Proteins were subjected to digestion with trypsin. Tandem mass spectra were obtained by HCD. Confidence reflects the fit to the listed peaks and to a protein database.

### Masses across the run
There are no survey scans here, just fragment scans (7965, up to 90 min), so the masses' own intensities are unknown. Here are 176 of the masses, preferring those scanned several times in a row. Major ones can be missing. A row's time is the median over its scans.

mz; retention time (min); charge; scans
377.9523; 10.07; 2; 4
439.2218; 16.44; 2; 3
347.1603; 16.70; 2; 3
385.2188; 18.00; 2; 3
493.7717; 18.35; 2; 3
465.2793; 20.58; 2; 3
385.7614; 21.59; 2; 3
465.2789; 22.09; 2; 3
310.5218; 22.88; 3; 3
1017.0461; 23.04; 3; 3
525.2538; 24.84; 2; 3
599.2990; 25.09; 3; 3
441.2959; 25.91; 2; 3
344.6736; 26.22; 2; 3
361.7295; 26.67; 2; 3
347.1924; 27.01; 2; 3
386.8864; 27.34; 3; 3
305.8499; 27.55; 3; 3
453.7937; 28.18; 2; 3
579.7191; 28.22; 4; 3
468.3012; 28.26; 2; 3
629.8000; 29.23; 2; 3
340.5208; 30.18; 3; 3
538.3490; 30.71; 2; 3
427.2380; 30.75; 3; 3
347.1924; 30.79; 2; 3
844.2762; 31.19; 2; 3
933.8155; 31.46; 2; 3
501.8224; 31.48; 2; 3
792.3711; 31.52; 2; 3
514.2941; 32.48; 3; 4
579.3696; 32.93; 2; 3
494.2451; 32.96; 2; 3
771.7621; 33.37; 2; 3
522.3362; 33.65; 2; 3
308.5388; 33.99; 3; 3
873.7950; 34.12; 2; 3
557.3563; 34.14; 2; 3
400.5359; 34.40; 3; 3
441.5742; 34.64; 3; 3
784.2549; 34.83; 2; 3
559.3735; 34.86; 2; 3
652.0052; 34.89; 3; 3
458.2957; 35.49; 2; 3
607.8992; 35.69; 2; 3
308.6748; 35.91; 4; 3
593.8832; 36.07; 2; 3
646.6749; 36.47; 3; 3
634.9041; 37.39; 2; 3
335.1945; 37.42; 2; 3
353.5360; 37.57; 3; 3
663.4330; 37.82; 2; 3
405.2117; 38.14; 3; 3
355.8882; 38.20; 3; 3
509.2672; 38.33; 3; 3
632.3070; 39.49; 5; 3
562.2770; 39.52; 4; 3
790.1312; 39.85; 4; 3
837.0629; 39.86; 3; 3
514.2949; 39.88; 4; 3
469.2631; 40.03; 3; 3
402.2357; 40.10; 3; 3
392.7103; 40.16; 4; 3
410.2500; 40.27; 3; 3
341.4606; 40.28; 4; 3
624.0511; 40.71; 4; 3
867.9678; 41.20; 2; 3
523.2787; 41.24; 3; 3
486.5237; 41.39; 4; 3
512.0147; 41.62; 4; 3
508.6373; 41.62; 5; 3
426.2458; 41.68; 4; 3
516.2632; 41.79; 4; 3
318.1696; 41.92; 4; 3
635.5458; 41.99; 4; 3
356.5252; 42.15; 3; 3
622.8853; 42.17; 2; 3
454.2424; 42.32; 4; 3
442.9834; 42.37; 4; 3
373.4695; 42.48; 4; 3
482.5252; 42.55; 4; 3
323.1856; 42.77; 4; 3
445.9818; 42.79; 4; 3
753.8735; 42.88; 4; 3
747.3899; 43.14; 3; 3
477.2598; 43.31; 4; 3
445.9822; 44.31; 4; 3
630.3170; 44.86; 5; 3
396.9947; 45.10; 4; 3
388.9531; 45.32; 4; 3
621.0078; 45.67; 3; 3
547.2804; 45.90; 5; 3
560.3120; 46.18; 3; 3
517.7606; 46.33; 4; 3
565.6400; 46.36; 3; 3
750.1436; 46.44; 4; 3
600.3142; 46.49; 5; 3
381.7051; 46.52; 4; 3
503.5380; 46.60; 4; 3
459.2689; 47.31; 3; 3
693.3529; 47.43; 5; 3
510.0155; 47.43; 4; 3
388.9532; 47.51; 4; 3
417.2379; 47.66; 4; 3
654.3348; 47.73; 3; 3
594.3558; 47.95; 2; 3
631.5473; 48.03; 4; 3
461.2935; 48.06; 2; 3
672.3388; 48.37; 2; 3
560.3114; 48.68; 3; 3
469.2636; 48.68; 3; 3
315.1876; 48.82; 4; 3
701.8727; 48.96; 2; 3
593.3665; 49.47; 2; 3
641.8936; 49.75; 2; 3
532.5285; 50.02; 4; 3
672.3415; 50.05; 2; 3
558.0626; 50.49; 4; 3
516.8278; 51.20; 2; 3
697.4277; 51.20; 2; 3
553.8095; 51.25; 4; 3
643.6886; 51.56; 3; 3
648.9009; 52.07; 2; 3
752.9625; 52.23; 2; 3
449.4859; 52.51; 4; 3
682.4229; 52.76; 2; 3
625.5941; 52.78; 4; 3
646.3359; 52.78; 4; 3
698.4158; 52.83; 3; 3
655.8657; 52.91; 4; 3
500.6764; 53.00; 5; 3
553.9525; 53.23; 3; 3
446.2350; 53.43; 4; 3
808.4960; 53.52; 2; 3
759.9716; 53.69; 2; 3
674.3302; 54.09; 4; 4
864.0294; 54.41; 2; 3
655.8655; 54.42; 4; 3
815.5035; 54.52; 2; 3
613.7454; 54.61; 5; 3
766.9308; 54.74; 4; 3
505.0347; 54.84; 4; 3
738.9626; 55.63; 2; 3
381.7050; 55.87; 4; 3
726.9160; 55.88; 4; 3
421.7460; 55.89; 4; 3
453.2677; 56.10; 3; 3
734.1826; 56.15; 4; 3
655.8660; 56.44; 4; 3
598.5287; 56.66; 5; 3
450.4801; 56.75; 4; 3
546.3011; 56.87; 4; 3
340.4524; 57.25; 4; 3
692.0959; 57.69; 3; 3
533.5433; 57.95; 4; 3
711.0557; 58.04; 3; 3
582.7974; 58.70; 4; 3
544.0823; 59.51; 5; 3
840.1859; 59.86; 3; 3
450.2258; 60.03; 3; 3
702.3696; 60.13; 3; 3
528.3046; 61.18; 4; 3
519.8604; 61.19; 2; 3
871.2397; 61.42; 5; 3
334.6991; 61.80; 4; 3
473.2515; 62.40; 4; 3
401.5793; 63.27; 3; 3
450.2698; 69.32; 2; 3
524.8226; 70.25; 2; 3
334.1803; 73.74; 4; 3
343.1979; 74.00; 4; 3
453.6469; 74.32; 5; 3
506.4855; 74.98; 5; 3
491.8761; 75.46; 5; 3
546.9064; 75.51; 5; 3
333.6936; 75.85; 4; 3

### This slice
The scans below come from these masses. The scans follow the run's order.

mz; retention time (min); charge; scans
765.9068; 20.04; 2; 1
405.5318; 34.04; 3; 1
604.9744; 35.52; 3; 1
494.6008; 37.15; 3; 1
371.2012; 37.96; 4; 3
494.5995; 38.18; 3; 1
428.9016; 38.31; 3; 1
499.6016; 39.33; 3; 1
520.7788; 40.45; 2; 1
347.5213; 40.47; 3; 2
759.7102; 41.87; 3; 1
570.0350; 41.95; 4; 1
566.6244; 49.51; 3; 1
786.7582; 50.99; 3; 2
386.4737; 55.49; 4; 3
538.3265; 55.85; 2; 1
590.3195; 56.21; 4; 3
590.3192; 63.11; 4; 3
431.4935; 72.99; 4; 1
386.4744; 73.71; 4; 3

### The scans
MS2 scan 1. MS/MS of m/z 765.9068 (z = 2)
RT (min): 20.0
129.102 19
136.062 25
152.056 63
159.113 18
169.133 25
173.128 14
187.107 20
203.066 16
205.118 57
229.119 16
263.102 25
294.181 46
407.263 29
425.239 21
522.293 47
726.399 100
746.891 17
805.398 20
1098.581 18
Best hit: VSKDFVEPPVLDSV
Estimated probability: 85%
Fragment ions: 205.12 = y(2) | 726.40 = y(7) | 187.11 = b(2) | 1098.58 = b(10) | 159.11 = a(2) | 294.18 = int PPV | 407.26 = int PPVL | 425.24 = int PVLD | 522.29 = int PPVLD

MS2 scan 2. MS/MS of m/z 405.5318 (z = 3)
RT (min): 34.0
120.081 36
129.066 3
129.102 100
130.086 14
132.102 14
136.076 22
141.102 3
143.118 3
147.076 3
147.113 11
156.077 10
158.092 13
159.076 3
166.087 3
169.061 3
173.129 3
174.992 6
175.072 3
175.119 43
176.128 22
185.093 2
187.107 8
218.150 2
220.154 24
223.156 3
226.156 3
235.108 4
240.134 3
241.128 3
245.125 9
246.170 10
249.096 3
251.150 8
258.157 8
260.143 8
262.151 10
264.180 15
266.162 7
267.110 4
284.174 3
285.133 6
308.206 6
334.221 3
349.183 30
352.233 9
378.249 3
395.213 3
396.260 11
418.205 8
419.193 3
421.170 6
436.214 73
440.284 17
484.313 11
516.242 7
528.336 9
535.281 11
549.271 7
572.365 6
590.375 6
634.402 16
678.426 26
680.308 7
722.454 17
Best hit: MKFSADVSSSR
Estimated probability: 98%
Fragment ions: 175.12 = y(1) | 262.15 = y(2) | 349.18 = y(3) | 436.21 = y(4) | 535.28 = y(5) | 260.14 = b(2) | 680.31 = b(6) | 158.09 = y(1)-NH3 | 245.13 = y(2)-NH3 | 418.21 = y(4)-H2O | 419.19 = y(4)-NH3 | 421.17 = int FSAD | 120.08 = Imm-F

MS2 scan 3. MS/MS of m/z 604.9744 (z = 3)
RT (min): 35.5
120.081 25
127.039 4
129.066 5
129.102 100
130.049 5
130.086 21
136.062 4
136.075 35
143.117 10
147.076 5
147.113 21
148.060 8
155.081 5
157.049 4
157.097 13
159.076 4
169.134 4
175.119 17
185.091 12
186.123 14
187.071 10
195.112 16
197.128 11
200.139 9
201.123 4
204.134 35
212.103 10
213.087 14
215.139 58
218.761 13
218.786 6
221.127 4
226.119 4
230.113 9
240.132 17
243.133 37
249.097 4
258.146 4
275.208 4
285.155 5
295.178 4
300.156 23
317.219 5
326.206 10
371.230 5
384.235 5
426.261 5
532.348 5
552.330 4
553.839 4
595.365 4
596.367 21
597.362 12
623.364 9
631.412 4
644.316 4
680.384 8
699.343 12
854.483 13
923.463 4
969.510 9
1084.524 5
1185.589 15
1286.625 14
Best hit: IEGVQTTDDARFYLGK
Estimated probability: 99%
Fragment ions: 147.11 = y(1) | 204.13 = y(2) | 317.22 = y(3) | 854.48 = y(7) | 969.51 = y(8) | 1084.52 = y(9) | 1185.59 = y(10) | 1286.63 = y(11) | 243.13 = b(2) | 300.16 = b(3) | 129.10 = y(1)-H2O | 130.09 = y(1)-NH3 | 186.12 = y(2)-H2O | 699.34 = y(12)-NH3^2+ | 215.14 = a(2) | 157.10 = int GV | 159.08 = int EG-CO | 187.07 = int EG | 212.10 = int QT-H2O | 230.11 = int QT | 285.16 = int GVQ | 120.08 = Imm-F | 136.08 = Imm-Y

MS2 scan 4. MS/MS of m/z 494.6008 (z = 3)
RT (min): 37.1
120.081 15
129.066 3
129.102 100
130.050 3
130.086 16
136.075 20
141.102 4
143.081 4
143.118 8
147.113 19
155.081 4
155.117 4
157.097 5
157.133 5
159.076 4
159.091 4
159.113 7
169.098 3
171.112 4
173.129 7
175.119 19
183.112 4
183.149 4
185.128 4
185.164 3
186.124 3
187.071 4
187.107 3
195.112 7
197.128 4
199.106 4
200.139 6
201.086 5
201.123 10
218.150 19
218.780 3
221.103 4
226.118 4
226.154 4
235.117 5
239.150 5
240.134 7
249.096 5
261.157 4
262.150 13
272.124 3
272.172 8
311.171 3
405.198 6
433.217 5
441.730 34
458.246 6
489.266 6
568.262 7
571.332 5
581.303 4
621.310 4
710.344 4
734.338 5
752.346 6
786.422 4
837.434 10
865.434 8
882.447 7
Best hit: [Gln->pyro-Glu]-QHRYPSLKGVDAK
Estimated probability: 99%
Fragment ions: 147.11 = y(1) | 218.15 = y(2) | 489.27 = y(5) | 249.10 = b(2) | 405.20 = b(3) | 568.26 = b(4) | 752.35 = b(6) | 865.43 = b(7) | 433.22 = b(7)^2+ | 129.10 = y(1)-H2O | 130.09 = y(1)-NH3 | 200.14 = y(2)-H2O | 201.12 = y(2)-NH3 | 734.34 = b(6)-H2O | 221.10 = a(2) | 837.43 = a(7) | 272.12 = int GVD | 136.08 = Imm-Y

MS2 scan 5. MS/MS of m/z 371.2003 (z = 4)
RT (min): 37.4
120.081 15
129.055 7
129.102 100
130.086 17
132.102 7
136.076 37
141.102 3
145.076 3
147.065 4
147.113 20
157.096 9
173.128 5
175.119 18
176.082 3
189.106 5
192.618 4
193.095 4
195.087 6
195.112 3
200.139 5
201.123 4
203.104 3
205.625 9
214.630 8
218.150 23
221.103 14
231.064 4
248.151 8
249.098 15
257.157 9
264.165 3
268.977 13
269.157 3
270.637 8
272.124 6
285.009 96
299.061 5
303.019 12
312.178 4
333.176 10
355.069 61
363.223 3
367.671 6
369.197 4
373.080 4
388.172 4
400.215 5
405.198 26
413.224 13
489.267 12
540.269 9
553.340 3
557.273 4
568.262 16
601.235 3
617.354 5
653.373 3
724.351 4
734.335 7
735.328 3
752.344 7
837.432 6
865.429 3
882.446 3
The same neutral mass as scan 4, in a different charge state and at about the same time. The peaks in common include that scan's b(2), b(3), b(4), b(6), b(7), y(1), y(2) and y(5).
Best hit: [Gln->pyro-Glu]-QHRYPSLKGVDAK
Estimated probability: 99%
Fragment ions: 147.11 = y(1) | 218.15 = y(2) | 333.18 = y(3) | 489.27 = y(5) | 249.10 = b(2) | 405.20 = b(3) | 203.10 = b(3)^2+ | 568.26 = b(4) | 752.34 = b(6) | 865.43 = b(7) | 129.10 = y(1)-H2O | 130.09 = y(1)-NH3 | 200.14 = y(2)-H2O | 201.12 = y(2)-NH3 | 388.17 = b(3)-NH3 | 734.34 = b(6)-H2O | 367.67 = b(6)-H2O^2+ | 221.10 = a(2) | 540.27 = a(4) | 724.35 = a(6) | 837.43 = a(7) | 272.12 = int GVD | 400.22 = int KGVD | 136.08 = Imm-Y

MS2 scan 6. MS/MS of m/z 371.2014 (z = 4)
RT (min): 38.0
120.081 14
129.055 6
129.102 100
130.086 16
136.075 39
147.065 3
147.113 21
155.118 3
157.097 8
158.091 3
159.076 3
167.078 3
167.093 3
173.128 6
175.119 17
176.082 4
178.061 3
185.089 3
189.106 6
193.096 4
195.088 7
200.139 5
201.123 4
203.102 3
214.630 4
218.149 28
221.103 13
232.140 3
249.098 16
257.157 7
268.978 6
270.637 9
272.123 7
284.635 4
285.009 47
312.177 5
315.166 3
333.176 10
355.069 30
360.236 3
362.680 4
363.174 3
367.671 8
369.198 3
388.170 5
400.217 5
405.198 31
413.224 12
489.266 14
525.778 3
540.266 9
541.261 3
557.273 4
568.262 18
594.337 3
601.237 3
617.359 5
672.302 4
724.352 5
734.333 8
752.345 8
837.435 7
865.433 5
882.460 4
The same neutral mass as scan 4, at another charge. Shared peaks include scan 4's b(2), b(3), b(4), b(6), b(7), y(1), y(2) and y(5).
Best hit: [Gln->pyro-Glu]-QHRYPSLKGVDAK
Estimated probability: 99%
Fragment ions: 147.11 = y(1) | 218.15 = y(2) | 333.18 = y(3) | 167.09 = y(3)^2+ | 489.27 = y(5) | 617.36 = y(6) | 249.10 = b(2) | 405.20 = b(3) | 203.10 = b(3)^2+ | 568.26 = b(4) | 284.64 = b(4)^2+ | 752.35 = b(6) | 865.43 = b(7) | 525.78 = b(9)^2+ | 129.10 = y(1)-H2O | 130.09 = y(1)-NH3 | 200.14 = y(2)-H2O | 201.12 = y(2)-NH3 | 315.17 = y(3)-H2O | 388.17 = b(3)-NH3 | 734.33 = b(6)-H2O | 367.67 = b(6)-H2O^2+ | 221.10 = a(2) | 540.27 = a(4) | 724.35 = a(6) | 837.44 = a(7) | 157.10 = int GV | 272.12 = int GVD | 400.22 = int KGVD | 136.08 = Imm-Y

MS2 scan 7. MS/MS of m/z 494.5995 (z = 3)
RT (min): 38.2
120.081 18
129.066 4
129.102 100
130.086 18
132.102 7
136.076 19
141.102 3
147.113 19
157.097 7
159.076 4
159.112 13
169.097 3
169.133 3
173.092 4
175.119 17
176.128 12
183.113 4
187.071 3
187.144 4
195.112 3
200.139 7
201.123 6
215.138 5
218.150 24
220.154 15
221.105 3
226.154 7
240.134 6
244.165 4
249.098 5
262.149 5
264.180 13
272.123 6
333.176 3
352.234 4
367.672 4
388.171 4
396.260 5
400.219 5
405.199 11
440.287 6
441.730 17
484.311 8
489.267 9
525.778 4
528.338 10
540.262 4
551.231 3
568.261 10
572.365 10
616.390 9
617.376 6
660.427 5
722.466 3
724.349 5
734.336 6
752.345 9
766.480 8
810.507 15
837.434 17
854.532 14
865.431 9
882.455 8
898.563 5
Same neutral mass as scan 6, in a different charge state and at about the same time. Recurring here: scan 6's b(4), b(6), b(7), b(9)^2+, y(1), y(2), y(3) and y(5).
Best hit: [Gln->pyro-Glu]-QHRYPSLKGVDAK
Estimated probability: 99%
Fragment ions: 147.11 = y(1) | 218.15 = y(2) | 333.18 = y(3) | 489.27 = y(5) | 249.10 = b(2) | 405.20 = b(3) | 568.26 = b(4) | 752.35 = b(6) | 865.43 = b(7) | 525.78 = b(9)^2+ | 129.10 = y(1)-H2O | 130.09 = y(1)-NH3 | 200.14 = y(2)-H2O | 201.12 = y(2)-NH3 | 388.17 = b(3)-NH3 | 551.23 = b(4)-NH3 | 734.34 = b(6)-H2O | 367.67 = b(6)-H2O^2+ | 221.11 = a(2) | 724.35 = a(6) | 837.43 = a(7) | 272.12 = int GVD | 400.22 = int KGVD | 136.08 = Imm-Y

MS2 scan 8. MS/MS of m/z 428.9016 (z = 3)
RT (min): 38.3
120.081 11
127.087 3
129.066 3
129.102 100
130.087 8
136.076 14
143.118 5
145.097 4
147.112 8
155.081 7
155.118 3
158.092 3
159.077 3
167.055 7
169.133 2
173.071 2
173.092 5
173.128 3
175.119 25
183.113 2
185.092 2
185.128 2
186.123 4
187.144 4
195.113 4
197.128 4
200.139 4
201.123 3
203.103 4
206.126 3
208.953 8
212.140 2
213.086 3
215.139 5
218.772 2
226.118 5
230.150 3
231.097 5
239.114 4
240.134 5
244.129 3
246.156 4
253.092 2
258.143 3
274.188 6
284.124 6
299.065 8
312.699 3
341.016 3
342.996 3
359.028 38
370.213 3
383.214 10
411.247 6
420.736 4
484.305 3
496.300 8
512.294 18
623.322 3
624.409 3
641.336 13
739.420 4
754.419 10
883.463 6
Best hit: TKATELETHVR
Estimated probability: 98%
Fragment ions: 175.12 = y(1) | 274.19 = y(2) | 411.25 = y(3) | 206.13 = y(3)^2+ | 512.29 = y(4) | 641.34 = y(5) | 754.42 = y(6) | 883.46 = y(7) | 230.15 = b(2) | 158.09 = y(1)-NH3 | 623.32 = y(5)-H2O | 212.14 = b(2)-H2O

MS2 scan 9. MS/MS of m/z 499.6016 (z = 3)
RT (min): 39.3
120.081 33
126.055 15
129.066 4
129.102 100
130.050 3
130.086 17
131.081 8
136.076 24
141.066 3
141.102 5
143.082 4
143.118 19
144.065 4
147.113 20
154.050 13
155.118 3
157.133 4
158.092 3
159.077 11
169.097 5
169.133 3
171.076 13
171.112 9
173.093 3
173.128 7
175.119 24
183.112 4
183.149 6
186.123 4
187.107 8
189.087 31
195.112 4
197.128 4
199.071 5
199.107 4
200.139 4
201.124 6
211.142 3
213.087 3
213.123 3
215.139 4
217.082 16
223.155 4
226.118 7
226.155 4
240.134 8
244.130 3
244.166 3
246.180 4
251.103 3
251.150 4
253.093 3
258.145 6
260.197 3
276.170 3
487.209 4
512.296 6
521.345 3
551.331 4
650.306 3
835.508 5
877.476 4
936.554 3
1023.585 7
Best hit: SESAVSTGEKFKVK
Estimated probability: 99%
Fragment ions: 147.11 = y(1) | 246.18 = y(2) | 521.35 = y(4) | 835.51 = y(7) | 936.55 = y(8) | 1023.59 = y(9) | 512.30 = y(9)^2+ | 217.08 = b(2) | 129.10 = y(1)-H2O | 130.09 = y(1)-NH3 | 199.07 = b(2)-H2O | 189.09 = a(2) | 240.13 = int SAV-H2O | 258.15 = int SAV | 120.08 = Imm-F

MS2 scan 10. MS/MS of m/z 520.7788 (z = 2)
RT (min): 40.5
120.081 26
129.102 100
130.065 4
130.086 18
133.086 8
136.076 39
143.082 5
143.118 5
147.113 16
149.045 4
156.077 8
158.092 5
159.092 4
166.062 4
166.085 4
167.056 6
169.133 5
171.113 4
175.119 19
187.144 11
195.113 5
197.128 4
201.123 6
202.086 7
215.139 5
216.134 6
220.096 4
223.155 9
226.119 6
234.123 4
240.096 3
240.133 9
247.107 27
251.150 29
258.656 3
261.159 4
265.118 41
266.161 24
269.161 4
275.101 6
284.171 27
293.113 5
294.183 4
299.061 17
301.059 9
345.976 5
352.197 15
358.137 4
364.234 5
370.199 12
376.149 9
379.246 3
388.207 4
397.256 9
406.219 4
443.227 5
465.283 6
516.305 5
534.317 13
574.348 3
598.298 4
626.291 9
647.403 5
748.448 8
Best hit: EYTIHLHK
Estimated probability: 99%
Fragment ions: 147.11 = y(1) | 284.17 = y(2) | 397.26 = y(3) | 534.32 = y(4) | 647.40 = y(5) | 748.45 = y(6) | 293.11 = b(2) | 129.10 = y(1)-H2O | 130.09 = y(1)-NH3 | 266.16 = y(2)-H2O | 379.25 = y(3)-H2O | 516.31 = y(4)-H2O | 275.10 = b(2)-H2O | 376.15 = b(3)-H2O | 626.29 = b(5)-H2O | 265.12 = a(2) | 352.20 = int TIH | 364.23 = int IHL | 388.21 = int HLH | 465.28 = int TIHL | 136.08 = Imm-Y

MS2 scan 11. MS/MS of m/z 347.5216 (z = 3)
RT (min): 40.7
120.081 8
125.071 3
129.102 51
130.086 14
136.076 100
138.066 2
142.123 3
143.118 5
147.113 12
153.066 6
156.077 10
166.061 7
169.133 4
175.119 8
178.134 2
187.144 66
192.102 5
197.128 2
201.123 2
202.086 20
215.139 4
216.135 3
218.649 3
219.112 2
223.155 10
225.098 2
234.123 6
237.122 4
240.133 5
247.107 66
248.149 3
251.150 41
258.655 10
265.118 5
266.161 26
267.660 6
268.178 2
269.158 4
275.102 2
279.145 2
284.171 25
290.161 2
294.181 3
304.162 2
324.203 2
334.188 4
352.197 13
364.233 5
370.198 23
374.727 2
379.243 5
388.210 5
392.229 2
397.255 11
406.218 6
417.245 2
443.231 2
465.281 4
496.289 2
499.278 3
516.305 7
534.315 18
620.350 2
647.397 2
Same neutral mass as scan 10, at another charge and at about the same time. Shared peaks include scan 10's y(1), y(2), y(3), y(4) and y(5).
Best hit: EYTIHLHK
Estimated probability: 99%
Fragment ions: 147.11 = y(1) | 284.17 = y(2) | 397.26 = y(3) | 534.32 = y(4) | 267.66 = y(4)^2+ | 647.40 = y(5) | 324.20 = y(5)^2+ | 374.73 = y(6)^2+ | 129.10 = y(1)-H2O | 130.09 = y(1)-NH3 | 266.16 = y(2)-H2O | 379.24 = y(3)-H2O | 516.31 = y(4)-H2O | 275.10 = b(2)-H2O | 265.12 = a(2) | 334.19 = int TIH-H2O | 352.20 = int TIH | 364.23 = int IHL | 388.21 = int HLH | 465.28 = int TIHL | 136.08 = Imm-Y

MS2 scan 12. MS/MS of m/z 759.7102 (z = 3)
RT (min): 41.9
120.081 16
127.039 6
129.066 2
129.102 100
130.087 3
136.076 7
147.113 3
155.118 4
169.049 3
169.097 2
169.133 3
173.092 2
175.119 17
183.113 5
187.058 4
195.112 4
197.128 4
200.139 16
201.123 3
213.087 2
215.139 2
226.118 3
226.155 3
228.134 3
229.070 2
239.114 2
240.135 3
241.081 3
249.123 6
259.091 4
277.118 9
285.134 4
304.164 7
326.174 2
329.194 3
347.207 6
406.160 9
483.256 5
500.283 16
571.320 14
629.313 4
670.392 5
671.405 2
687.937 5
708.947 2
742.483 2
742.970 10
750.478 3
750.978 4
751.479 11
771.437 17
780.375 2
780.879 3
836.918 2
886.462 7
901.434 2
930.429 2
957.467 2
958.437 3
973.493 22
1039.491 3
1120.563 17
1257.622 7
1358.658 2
Best hit: AKFEEINSTHFSDTVAPVER
Estimated probability: 99%
Fragment ions: 175.12 = y(1) | 304.16 = y(2) | 500.28 = y(4) | 571.32 = y(5) | 670.39 = y(6) | 771.44 = y(7) | 886.46 = y(8) | 973.49 = y(9) | 1120.56 = y(10) | 1257.62 = y(11) | 629.31 = y(11)^2+ | 1358.66 = y(12) | 780.38 = y(14)^2+ | 836.92 = y(15)^2+ | 901.43 = y(16)^2+ | 1039.49 = y(18)^2+ | 200.14 = b(2) | 347.21 = b(3) | 483.26 = y(4)-NH3 | 183.11 = b(2)-NH3 | 329.19 = b(3)-H2O | 169.10 = int AP | 169.13 = int PV-CO | 197.13 = int PV | 201.12 = int TV | 228.13 = int IN | 239.11 = int TH | 241.08 = int EE-H2O | 249.12 = int FE-CO | 259.09 = int EE | 277.12 = int FE | 285.13 = int HF | 326.17 = int PVE | 406.16 = int FEE | 120.08 = Imm-F | 780.88 = y(14)^2+ isotope

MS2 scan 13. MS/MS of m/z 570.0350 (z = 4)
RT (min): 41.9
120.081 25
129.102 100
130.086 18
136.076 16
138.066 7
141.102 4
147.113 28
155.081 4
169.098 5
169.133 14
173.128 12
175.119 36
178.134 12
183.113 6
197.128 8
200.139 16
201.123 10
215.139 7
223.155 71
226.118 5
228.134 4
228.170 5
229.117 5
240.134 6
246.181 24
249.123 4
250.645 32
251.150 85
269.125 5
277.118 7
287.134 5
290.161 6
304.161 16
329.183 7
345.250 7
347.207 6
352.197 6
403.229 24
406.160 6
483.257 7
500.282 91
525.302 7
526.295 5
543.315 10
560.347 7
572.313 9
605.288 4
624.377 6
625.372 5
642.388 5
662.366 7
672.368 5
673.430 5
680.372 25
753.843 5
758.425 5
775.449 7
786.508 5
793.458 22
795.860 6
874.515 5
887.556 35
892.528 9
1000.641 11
Same neutral mass as scan 12, in a different charge state and at about the same time. The peaks in common include scan 12's b(2), b(3), y(1), y(2) and y(4).
Best hit: AKFEEINSTHFSDTVAPVER
Estimated probability: 90%
Fragment ions: 175.12 = y(1) | 304.16 = y(2) | 403.23 = y(3) | 500.28 = y(4) | 250.65 = y(4)^2+ | 200.14 = b(2) | 347.21 = b(3) | 605.29 = b(5) | 753.84 = b(13)^2+ | 287.13 = y(2)-NH3 | 483.26 = y(4)-NH3 | 183.11 = b(2)-NH3 | 795.86 = b(14)-NH3^2+ | 406.16 = int FEE | 120.08 = Imm-F
Likely also present: HLTLTNLVVK, charge 2, m/z 569.35; its peaks: 147.11 = y(1) | 246.18 = y(2) | 251.15 = b(2) | 345.25 = y(3) | 352.20 = b(3) | 680.37 = b(6) | 786.51 = y(7) | 793.46 = b(7) | 887.56 = y(8) | 892.53 = b(8) | 1000.64 = y(9)

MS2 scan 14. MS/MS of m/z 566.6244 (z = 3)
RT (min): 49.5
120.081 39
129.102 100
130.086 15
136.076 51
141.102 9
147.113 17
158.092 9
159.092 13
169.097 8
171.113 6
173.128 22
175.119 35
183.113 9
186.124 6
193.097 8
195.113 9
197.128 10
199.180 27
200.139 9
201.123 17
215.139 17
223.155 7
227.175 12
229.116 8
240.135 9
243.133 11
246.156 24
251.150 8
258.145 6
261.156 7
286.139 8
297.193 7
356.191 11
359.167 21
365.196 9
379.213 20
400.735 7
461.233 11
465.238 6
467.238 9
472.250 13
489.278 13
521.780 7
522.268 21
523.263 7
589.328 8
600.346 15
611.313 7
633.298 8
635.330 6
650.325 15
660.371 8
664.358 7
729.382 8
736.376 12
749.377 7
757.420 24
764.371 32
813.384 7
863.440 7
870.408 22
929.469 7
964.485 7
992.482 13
Best hit: SRDIKEVGYQFEAR
Estimated probability: 99%
Fragment ions: 175.12 = y(1) | 246.16 = y(2) | 522.27 = y(4) | 650.33 = y(5) | 813.38 = y(6) | 870.41 = y(7) | 359.17 = b(3) | 472.25 = b(4) | 600.35 = b(5) | 729.38 = b(6) | 365.20 = b(6)^2+ | 158.09 = y(1)-NH3 | 633.30 = y(5)-NH3 | 356.19 = b(6)-H2O^2+ | 286.14 = int EVG | 120.08 = Imm-F | 136.08 = Imm-Y

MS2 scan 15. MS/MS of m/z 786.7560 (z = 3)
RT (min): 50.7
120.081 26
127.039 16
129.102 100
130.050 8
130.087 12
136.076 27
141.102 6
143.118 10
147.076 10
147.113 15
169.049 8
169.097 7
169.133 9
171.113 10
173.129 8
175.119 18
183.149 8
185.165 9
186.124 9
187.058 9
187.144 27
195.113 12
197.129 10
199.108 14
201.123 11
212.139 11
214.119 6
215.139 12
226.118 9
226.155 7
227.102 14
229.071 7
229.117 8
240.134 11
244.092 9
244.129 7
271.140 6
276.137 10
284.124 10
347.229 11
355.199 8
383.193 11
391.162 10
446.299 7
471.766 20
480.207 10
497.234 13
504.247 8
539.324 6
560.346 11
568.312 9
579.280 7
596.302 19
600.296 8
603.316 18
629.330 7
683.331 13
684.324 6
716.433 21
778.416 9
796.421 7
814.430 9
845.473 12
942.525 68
Best hit: M[Oxidation]KDLVKDDQLTIPEGVNVSIK
Estimated probability: 99%
Fragment ions: 147.11 = y(1) | 347.23 = y(3) | 446.30 = y(4) | 716.43 = y(7) | 845.47 = y(8) | 942.53 = y(9) | 471.77 = y(9)^2+ | 814.43 = y(15)^2+ | 276.14 = b(2) | 391.16 = b(3) | 504.25 = b(4) | 603.32 = b(5) | 129.10 = y(1)-H2O | 130.09 = y(1)-NH3 | 215.14 = y(4)-NH3^2+ | 212.14 = b(2)-CH4SO | 271.14 = int GVN | 284.12 = int PEG | 383.19 = int PEGV | 497.23 = int PEGVN | 596.30 = int PEGVNV

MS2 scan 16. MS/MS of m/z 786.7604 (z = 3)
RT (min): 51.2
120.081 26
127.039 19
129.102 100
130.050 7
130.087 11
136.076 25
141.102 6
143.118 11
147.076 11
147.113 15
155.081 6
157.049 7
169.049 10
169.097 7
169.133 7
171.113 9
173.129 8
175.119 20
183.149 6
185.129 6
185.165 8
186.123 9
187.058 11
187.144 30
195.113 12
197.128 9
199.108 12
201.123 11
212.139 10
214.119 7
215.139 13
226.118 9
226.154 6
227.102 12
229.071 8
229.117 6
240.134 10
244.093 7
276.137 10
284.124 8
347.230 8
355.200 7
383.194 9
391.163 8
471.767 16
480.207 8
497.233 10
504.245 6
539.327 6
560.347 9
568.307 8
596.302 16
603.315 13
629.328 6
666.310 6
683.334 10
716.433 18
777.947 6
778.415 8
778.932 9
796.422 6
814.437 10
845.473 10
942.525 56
The same precursor as scan 15. Recurring here: scan 15's b(5), y(1), y(3), y(7), y(8), y(9), y(9)^2+ and y(15)^2+.
Best hit: M[Oxidation]KDLVKDDQLTIPEGVNVSIK
Estimated probability: 99%
Fragment ions: 147.11 = y(1) | 347.23 = y(3) | 560.35 = y(5) | 716.43 = y(7) | 845.47 = y(8) | 942.53 = y(9) | 471.77 = y(9)^2+ | 814.44 = y(15)^2+ | 276.14 = b(2) | 391.16 = b(3) | 504.25 = b(4) | 603.32 = b(5) | 129.10 = y(1)-H2O | 130.09 = y(1)-NH3 | 215.14 = y(4)-NH3^2+ | 212.14 = b(2)-CH4SO | 284.12 = int PEG | 383.19 = int PEGV | 497.23 = int PEGVN | 596.30 = int PEGVNV

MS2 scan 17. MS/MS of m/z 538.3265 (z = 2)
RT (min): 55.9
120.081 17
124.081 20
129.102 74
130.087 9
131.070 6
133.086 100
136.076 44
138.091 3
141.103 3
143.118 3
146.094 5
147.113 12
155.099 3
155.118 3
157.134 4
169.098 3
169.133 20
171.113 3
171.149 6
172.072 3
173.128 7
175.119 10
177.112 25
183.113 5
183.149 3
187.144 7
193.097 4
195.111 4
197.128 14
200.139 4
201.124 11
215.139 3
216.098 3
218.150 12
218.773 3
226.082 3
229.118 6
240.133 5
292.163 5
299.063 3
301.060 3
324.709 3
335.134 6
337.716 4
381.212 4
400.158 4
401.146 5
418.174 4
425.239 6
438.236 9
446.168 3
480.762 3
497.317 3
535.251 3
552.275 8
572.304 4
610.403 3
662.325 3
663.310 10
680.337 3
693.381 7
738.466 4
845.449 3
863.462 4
Best hit: unidentified
Seems to contain ions of: YKNTEKVPVIDALQNGYAK, charge 4, m/z 538.54; its peaks: 147.11 = y(1) | 218.15 = y(2) | 292.16 = b(2) | 381.21 = y(3) | 438.24 = y(4) | 552.28 = y(5) | 680.34 = y(6) | 863.46 = b(7)

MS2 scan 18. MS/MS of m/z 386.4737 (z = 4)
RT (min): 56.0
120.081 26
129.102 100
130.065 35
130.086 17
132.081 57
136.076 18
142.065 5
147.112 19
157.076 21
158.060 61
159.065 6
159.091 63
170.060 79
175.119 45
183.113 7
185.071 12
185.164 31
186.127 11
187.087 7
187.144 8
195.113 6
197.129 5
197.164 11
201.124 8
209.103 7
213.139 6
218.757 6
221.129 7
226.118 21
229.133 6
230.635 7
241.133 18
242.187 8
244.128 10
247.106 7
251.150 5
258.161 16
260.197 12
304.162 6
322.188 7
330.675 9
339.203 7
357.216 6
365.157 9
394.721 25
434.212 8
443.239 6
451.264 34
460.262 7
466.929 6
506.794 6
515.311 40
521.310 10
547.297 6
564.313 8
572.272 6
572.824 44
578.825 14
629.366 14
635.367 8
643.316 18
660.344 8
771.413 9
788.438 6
Best hit: LNAMVIELSRLQR
Estimated probability: 50%
Fragment ions: 175.12 = y(1) | 258.16 = y(6)^3+ | 451.26 = y(7)^2+ | 771.41 = b(7) | 564.31 = b(10)^2+

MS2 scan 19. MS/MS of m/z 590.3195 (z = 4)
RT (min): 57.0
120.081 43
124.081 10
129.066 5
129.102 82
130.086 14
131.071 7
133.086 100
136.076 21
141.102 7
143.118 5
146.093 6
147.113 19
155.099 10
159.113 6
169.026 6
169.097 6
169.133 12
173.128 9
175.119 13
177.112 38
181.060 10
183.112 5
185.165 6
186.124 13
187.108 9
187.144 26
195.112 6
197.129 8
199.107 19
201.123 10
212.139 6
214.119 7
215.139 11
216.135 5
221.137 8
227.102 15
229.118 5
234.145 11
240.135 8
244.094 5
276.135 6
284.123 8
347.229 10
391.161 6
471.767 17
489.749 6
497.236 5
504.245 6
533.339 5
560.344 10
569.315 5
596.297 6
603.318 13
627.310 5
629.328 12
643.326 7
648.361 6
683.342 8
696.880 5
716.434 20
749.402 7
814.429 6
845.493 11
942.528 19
Same neutral mass as scan 15, in a different charge state, but 6 min later. The peaks in common include scan 15's b(4), b(5), y(1), y(3), y(7), y(9), y(9)^2+ and y(15)^2+.
Best hit: M[Oxidation]KDLVKDDQLTIPEGVNVSIK
Estimated probability: 98%
Fragment ions: 147.11 = y(1) | 347.23 = y(3) | 560.34 = y(5) | 716.43 = y(7) | 942.53 = y(9) | 471.77 = y(9)^2+ | 814.43 = y(15)^2+ | 276.14 = b(2) | 391.16 = b(3) | 504.25 = b(4) | 603.32 = b(5) | 129.10 = y(1)-H2O | 130.09 = y(1)-NH3 | 215.14 = y(4)-NH3^2+ | 212.14 = b(2)-CH4SO | 643.33 = b(11)-H2O^2+

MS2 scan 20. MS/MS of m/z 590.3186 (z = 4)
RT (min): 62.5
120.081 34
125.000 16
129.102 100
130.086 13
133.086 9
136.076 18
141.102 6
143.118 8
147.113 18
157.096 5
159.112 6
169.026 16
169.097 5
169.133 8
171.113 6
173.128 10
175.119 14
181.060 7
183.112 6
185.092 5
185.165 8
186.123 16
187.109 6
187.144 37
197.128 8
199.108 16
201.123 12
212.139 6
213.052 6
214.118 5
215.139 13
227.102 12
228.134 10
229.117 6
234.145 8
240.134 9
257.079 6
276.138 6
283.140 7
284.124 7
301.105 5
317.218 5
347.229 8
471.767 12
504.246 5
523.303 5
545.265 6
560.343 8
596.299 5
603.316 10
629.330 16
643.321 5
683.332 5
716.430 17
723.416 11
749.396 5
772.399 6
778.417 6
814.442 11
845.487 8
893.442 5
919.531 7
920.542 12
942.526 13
The same neutral mass as scan 15, at another charge, but 12 min later. Recurring here: that scan's b(2), b(4), b(5), y(1), y(3), y(7), y(9) and y(9)^2+.
Best hit: M[Oxidation]KDLVKDDQLTIPEGVNVSIK
Estimated probability: 99%
Fragment ions: 147.11 = y(1) | 347.23 = y(3) | 560.34 = y(5) | 716.43 = y(7) | 942.53 = y(9) | 471.77 = y(9)^2+ | 276.14 = b(2) | 504.25 = b(4) | 603.32 = b(5) | 545.27 = b(9)^2+ | 129.10 = y(1)-H2O | 130.09 = y(1)-NH3 | 215.14 = y(4)-NH3^2+ | 212.14 = b(2)-CH4SO | 643.32 = b(11)-H2O^2+ | 284.12 = int PEG

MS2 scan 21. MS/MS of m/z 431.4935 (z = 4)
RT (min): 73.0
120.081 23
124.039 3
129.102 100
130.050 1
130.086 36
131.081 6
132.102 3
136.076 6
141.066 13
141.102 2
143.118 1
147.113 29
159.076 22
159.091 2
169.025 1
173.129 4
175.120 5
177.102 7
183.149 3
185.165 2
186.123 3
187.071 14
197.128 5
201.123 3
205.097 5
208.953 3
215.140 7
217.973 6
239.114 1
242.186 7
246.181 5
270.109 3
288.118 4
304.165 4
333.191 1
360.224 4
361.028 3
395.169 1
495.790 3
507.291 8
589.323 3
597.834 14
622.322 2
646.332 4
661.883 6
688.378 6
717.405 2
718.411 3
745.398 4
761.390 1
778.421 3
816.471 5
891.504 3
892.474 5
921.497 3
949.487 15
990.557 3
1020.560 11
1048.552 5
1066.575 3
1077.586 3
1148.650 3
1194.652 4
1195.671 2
Best hit: TGELKGFVIRDFGGVK
Estimated probability: 99%
Fragment ions: 147.11 = y(1) | 246.18 = y(2) | 360.22 = y(4) | 507.29 = y(5) | 622.32 = y(6) | 778.42 = y(7) | 891.50 = y(8) | 495.79 = y(9)^2+ | 1194.65 = y(11) | 597.83 = y(11)^2+ | 661.88 = y(12)^2+ | 159.08 = b(2) | 288.12 = b(3) | 129.10 = y(1)-H2O | 130.09 = y(1)-NH3 | 761.39 = y(7)-NH3 | 589.32 = y(11)-NH3^2+ | 141.07 = b(2)-H2O | 270.11 = b(3)-H2O | 131.08 = a(2) | 177.10 = int GF-CO | 186.12 = int KG | 187.07 = int GE | 205.10 = int GF | 242.19 = int LK | 304.17 = int GFV | 333.19 = int KGF | 120.08 = Imm-F

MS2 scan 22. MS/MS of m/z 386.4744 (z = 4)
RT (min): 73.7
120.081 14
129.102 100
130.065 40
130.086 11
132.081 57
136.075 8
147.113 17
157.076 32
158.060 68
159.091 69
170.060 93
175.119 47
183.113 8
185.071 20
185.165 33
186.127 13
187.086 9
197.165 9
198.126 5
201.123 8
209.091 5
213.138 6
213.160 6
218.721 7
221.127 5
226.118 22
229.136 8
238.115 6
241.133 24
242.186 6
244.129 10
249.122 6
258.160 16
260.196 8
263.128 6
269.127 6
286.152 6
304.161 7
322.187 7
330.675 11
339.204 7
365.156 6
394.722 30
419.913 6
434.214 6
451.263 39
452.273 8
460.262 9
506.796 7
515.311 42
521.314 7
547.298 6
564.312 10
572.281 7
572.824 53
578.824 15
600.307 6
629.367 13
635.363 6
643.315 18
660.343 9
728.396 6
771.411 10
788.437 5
Best hit: LNAMVIELSRLQR
Estimated probability: 90%
Fragment ions: 175.12 = y(1) | 258.16 = y(6)^3+ | 451.26 = y(7)^2+ | 771.41 = b(7) | 564.31 = b(10)^2+ | 286.15 = y(2)-NH3

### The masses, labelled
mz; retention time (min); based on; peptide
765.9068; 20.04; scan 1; VSKDFVEPPVLDSV
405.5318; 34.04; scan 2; MKFSADVSSSR
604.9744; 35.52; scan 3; IEGVQTTDDARFYLGK
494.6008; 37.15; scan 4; [Gln->pyro-Glu]-QHRYPSLKGVDAK
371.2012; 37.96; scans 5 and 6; [Gln->pyro-Glu]-QHRYPSLKGVDAK
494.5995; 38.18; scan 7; [Gln->pyro-Glu]-QHRYPSLKGVDAK
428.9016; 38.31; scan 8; TKATELETHVR
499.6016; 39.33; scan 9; SESAVSTGEKFKVK
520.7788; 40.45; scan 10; EYTIHLHK
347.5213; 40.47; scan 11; EYTIHLHK
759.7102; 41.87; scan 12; AKFEEINSTHFSDTVAPVER
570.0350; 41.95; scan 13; AKFEEINSTHFSDTVAPVER
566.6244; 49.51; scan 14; SRDIKEVGYQFEAR
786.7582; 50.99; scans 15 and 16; M[Oxidation]KDLVKDDQLTIPEGVNVSIK
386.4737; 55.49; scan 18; LNAMVIELSRLQR (only a guess)
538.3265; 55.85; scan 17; unknown
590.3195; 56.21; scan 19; M[Oxidation]KDLVKDDQLTIPEGVNVSIK
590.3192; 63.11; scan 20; M[Oxidation]KDLVKDDQLTIPEGVNVSIK
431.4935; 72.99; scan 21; TGELKGFVIRDFGGVK
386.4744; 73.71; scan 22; LNAMVIELSRLQR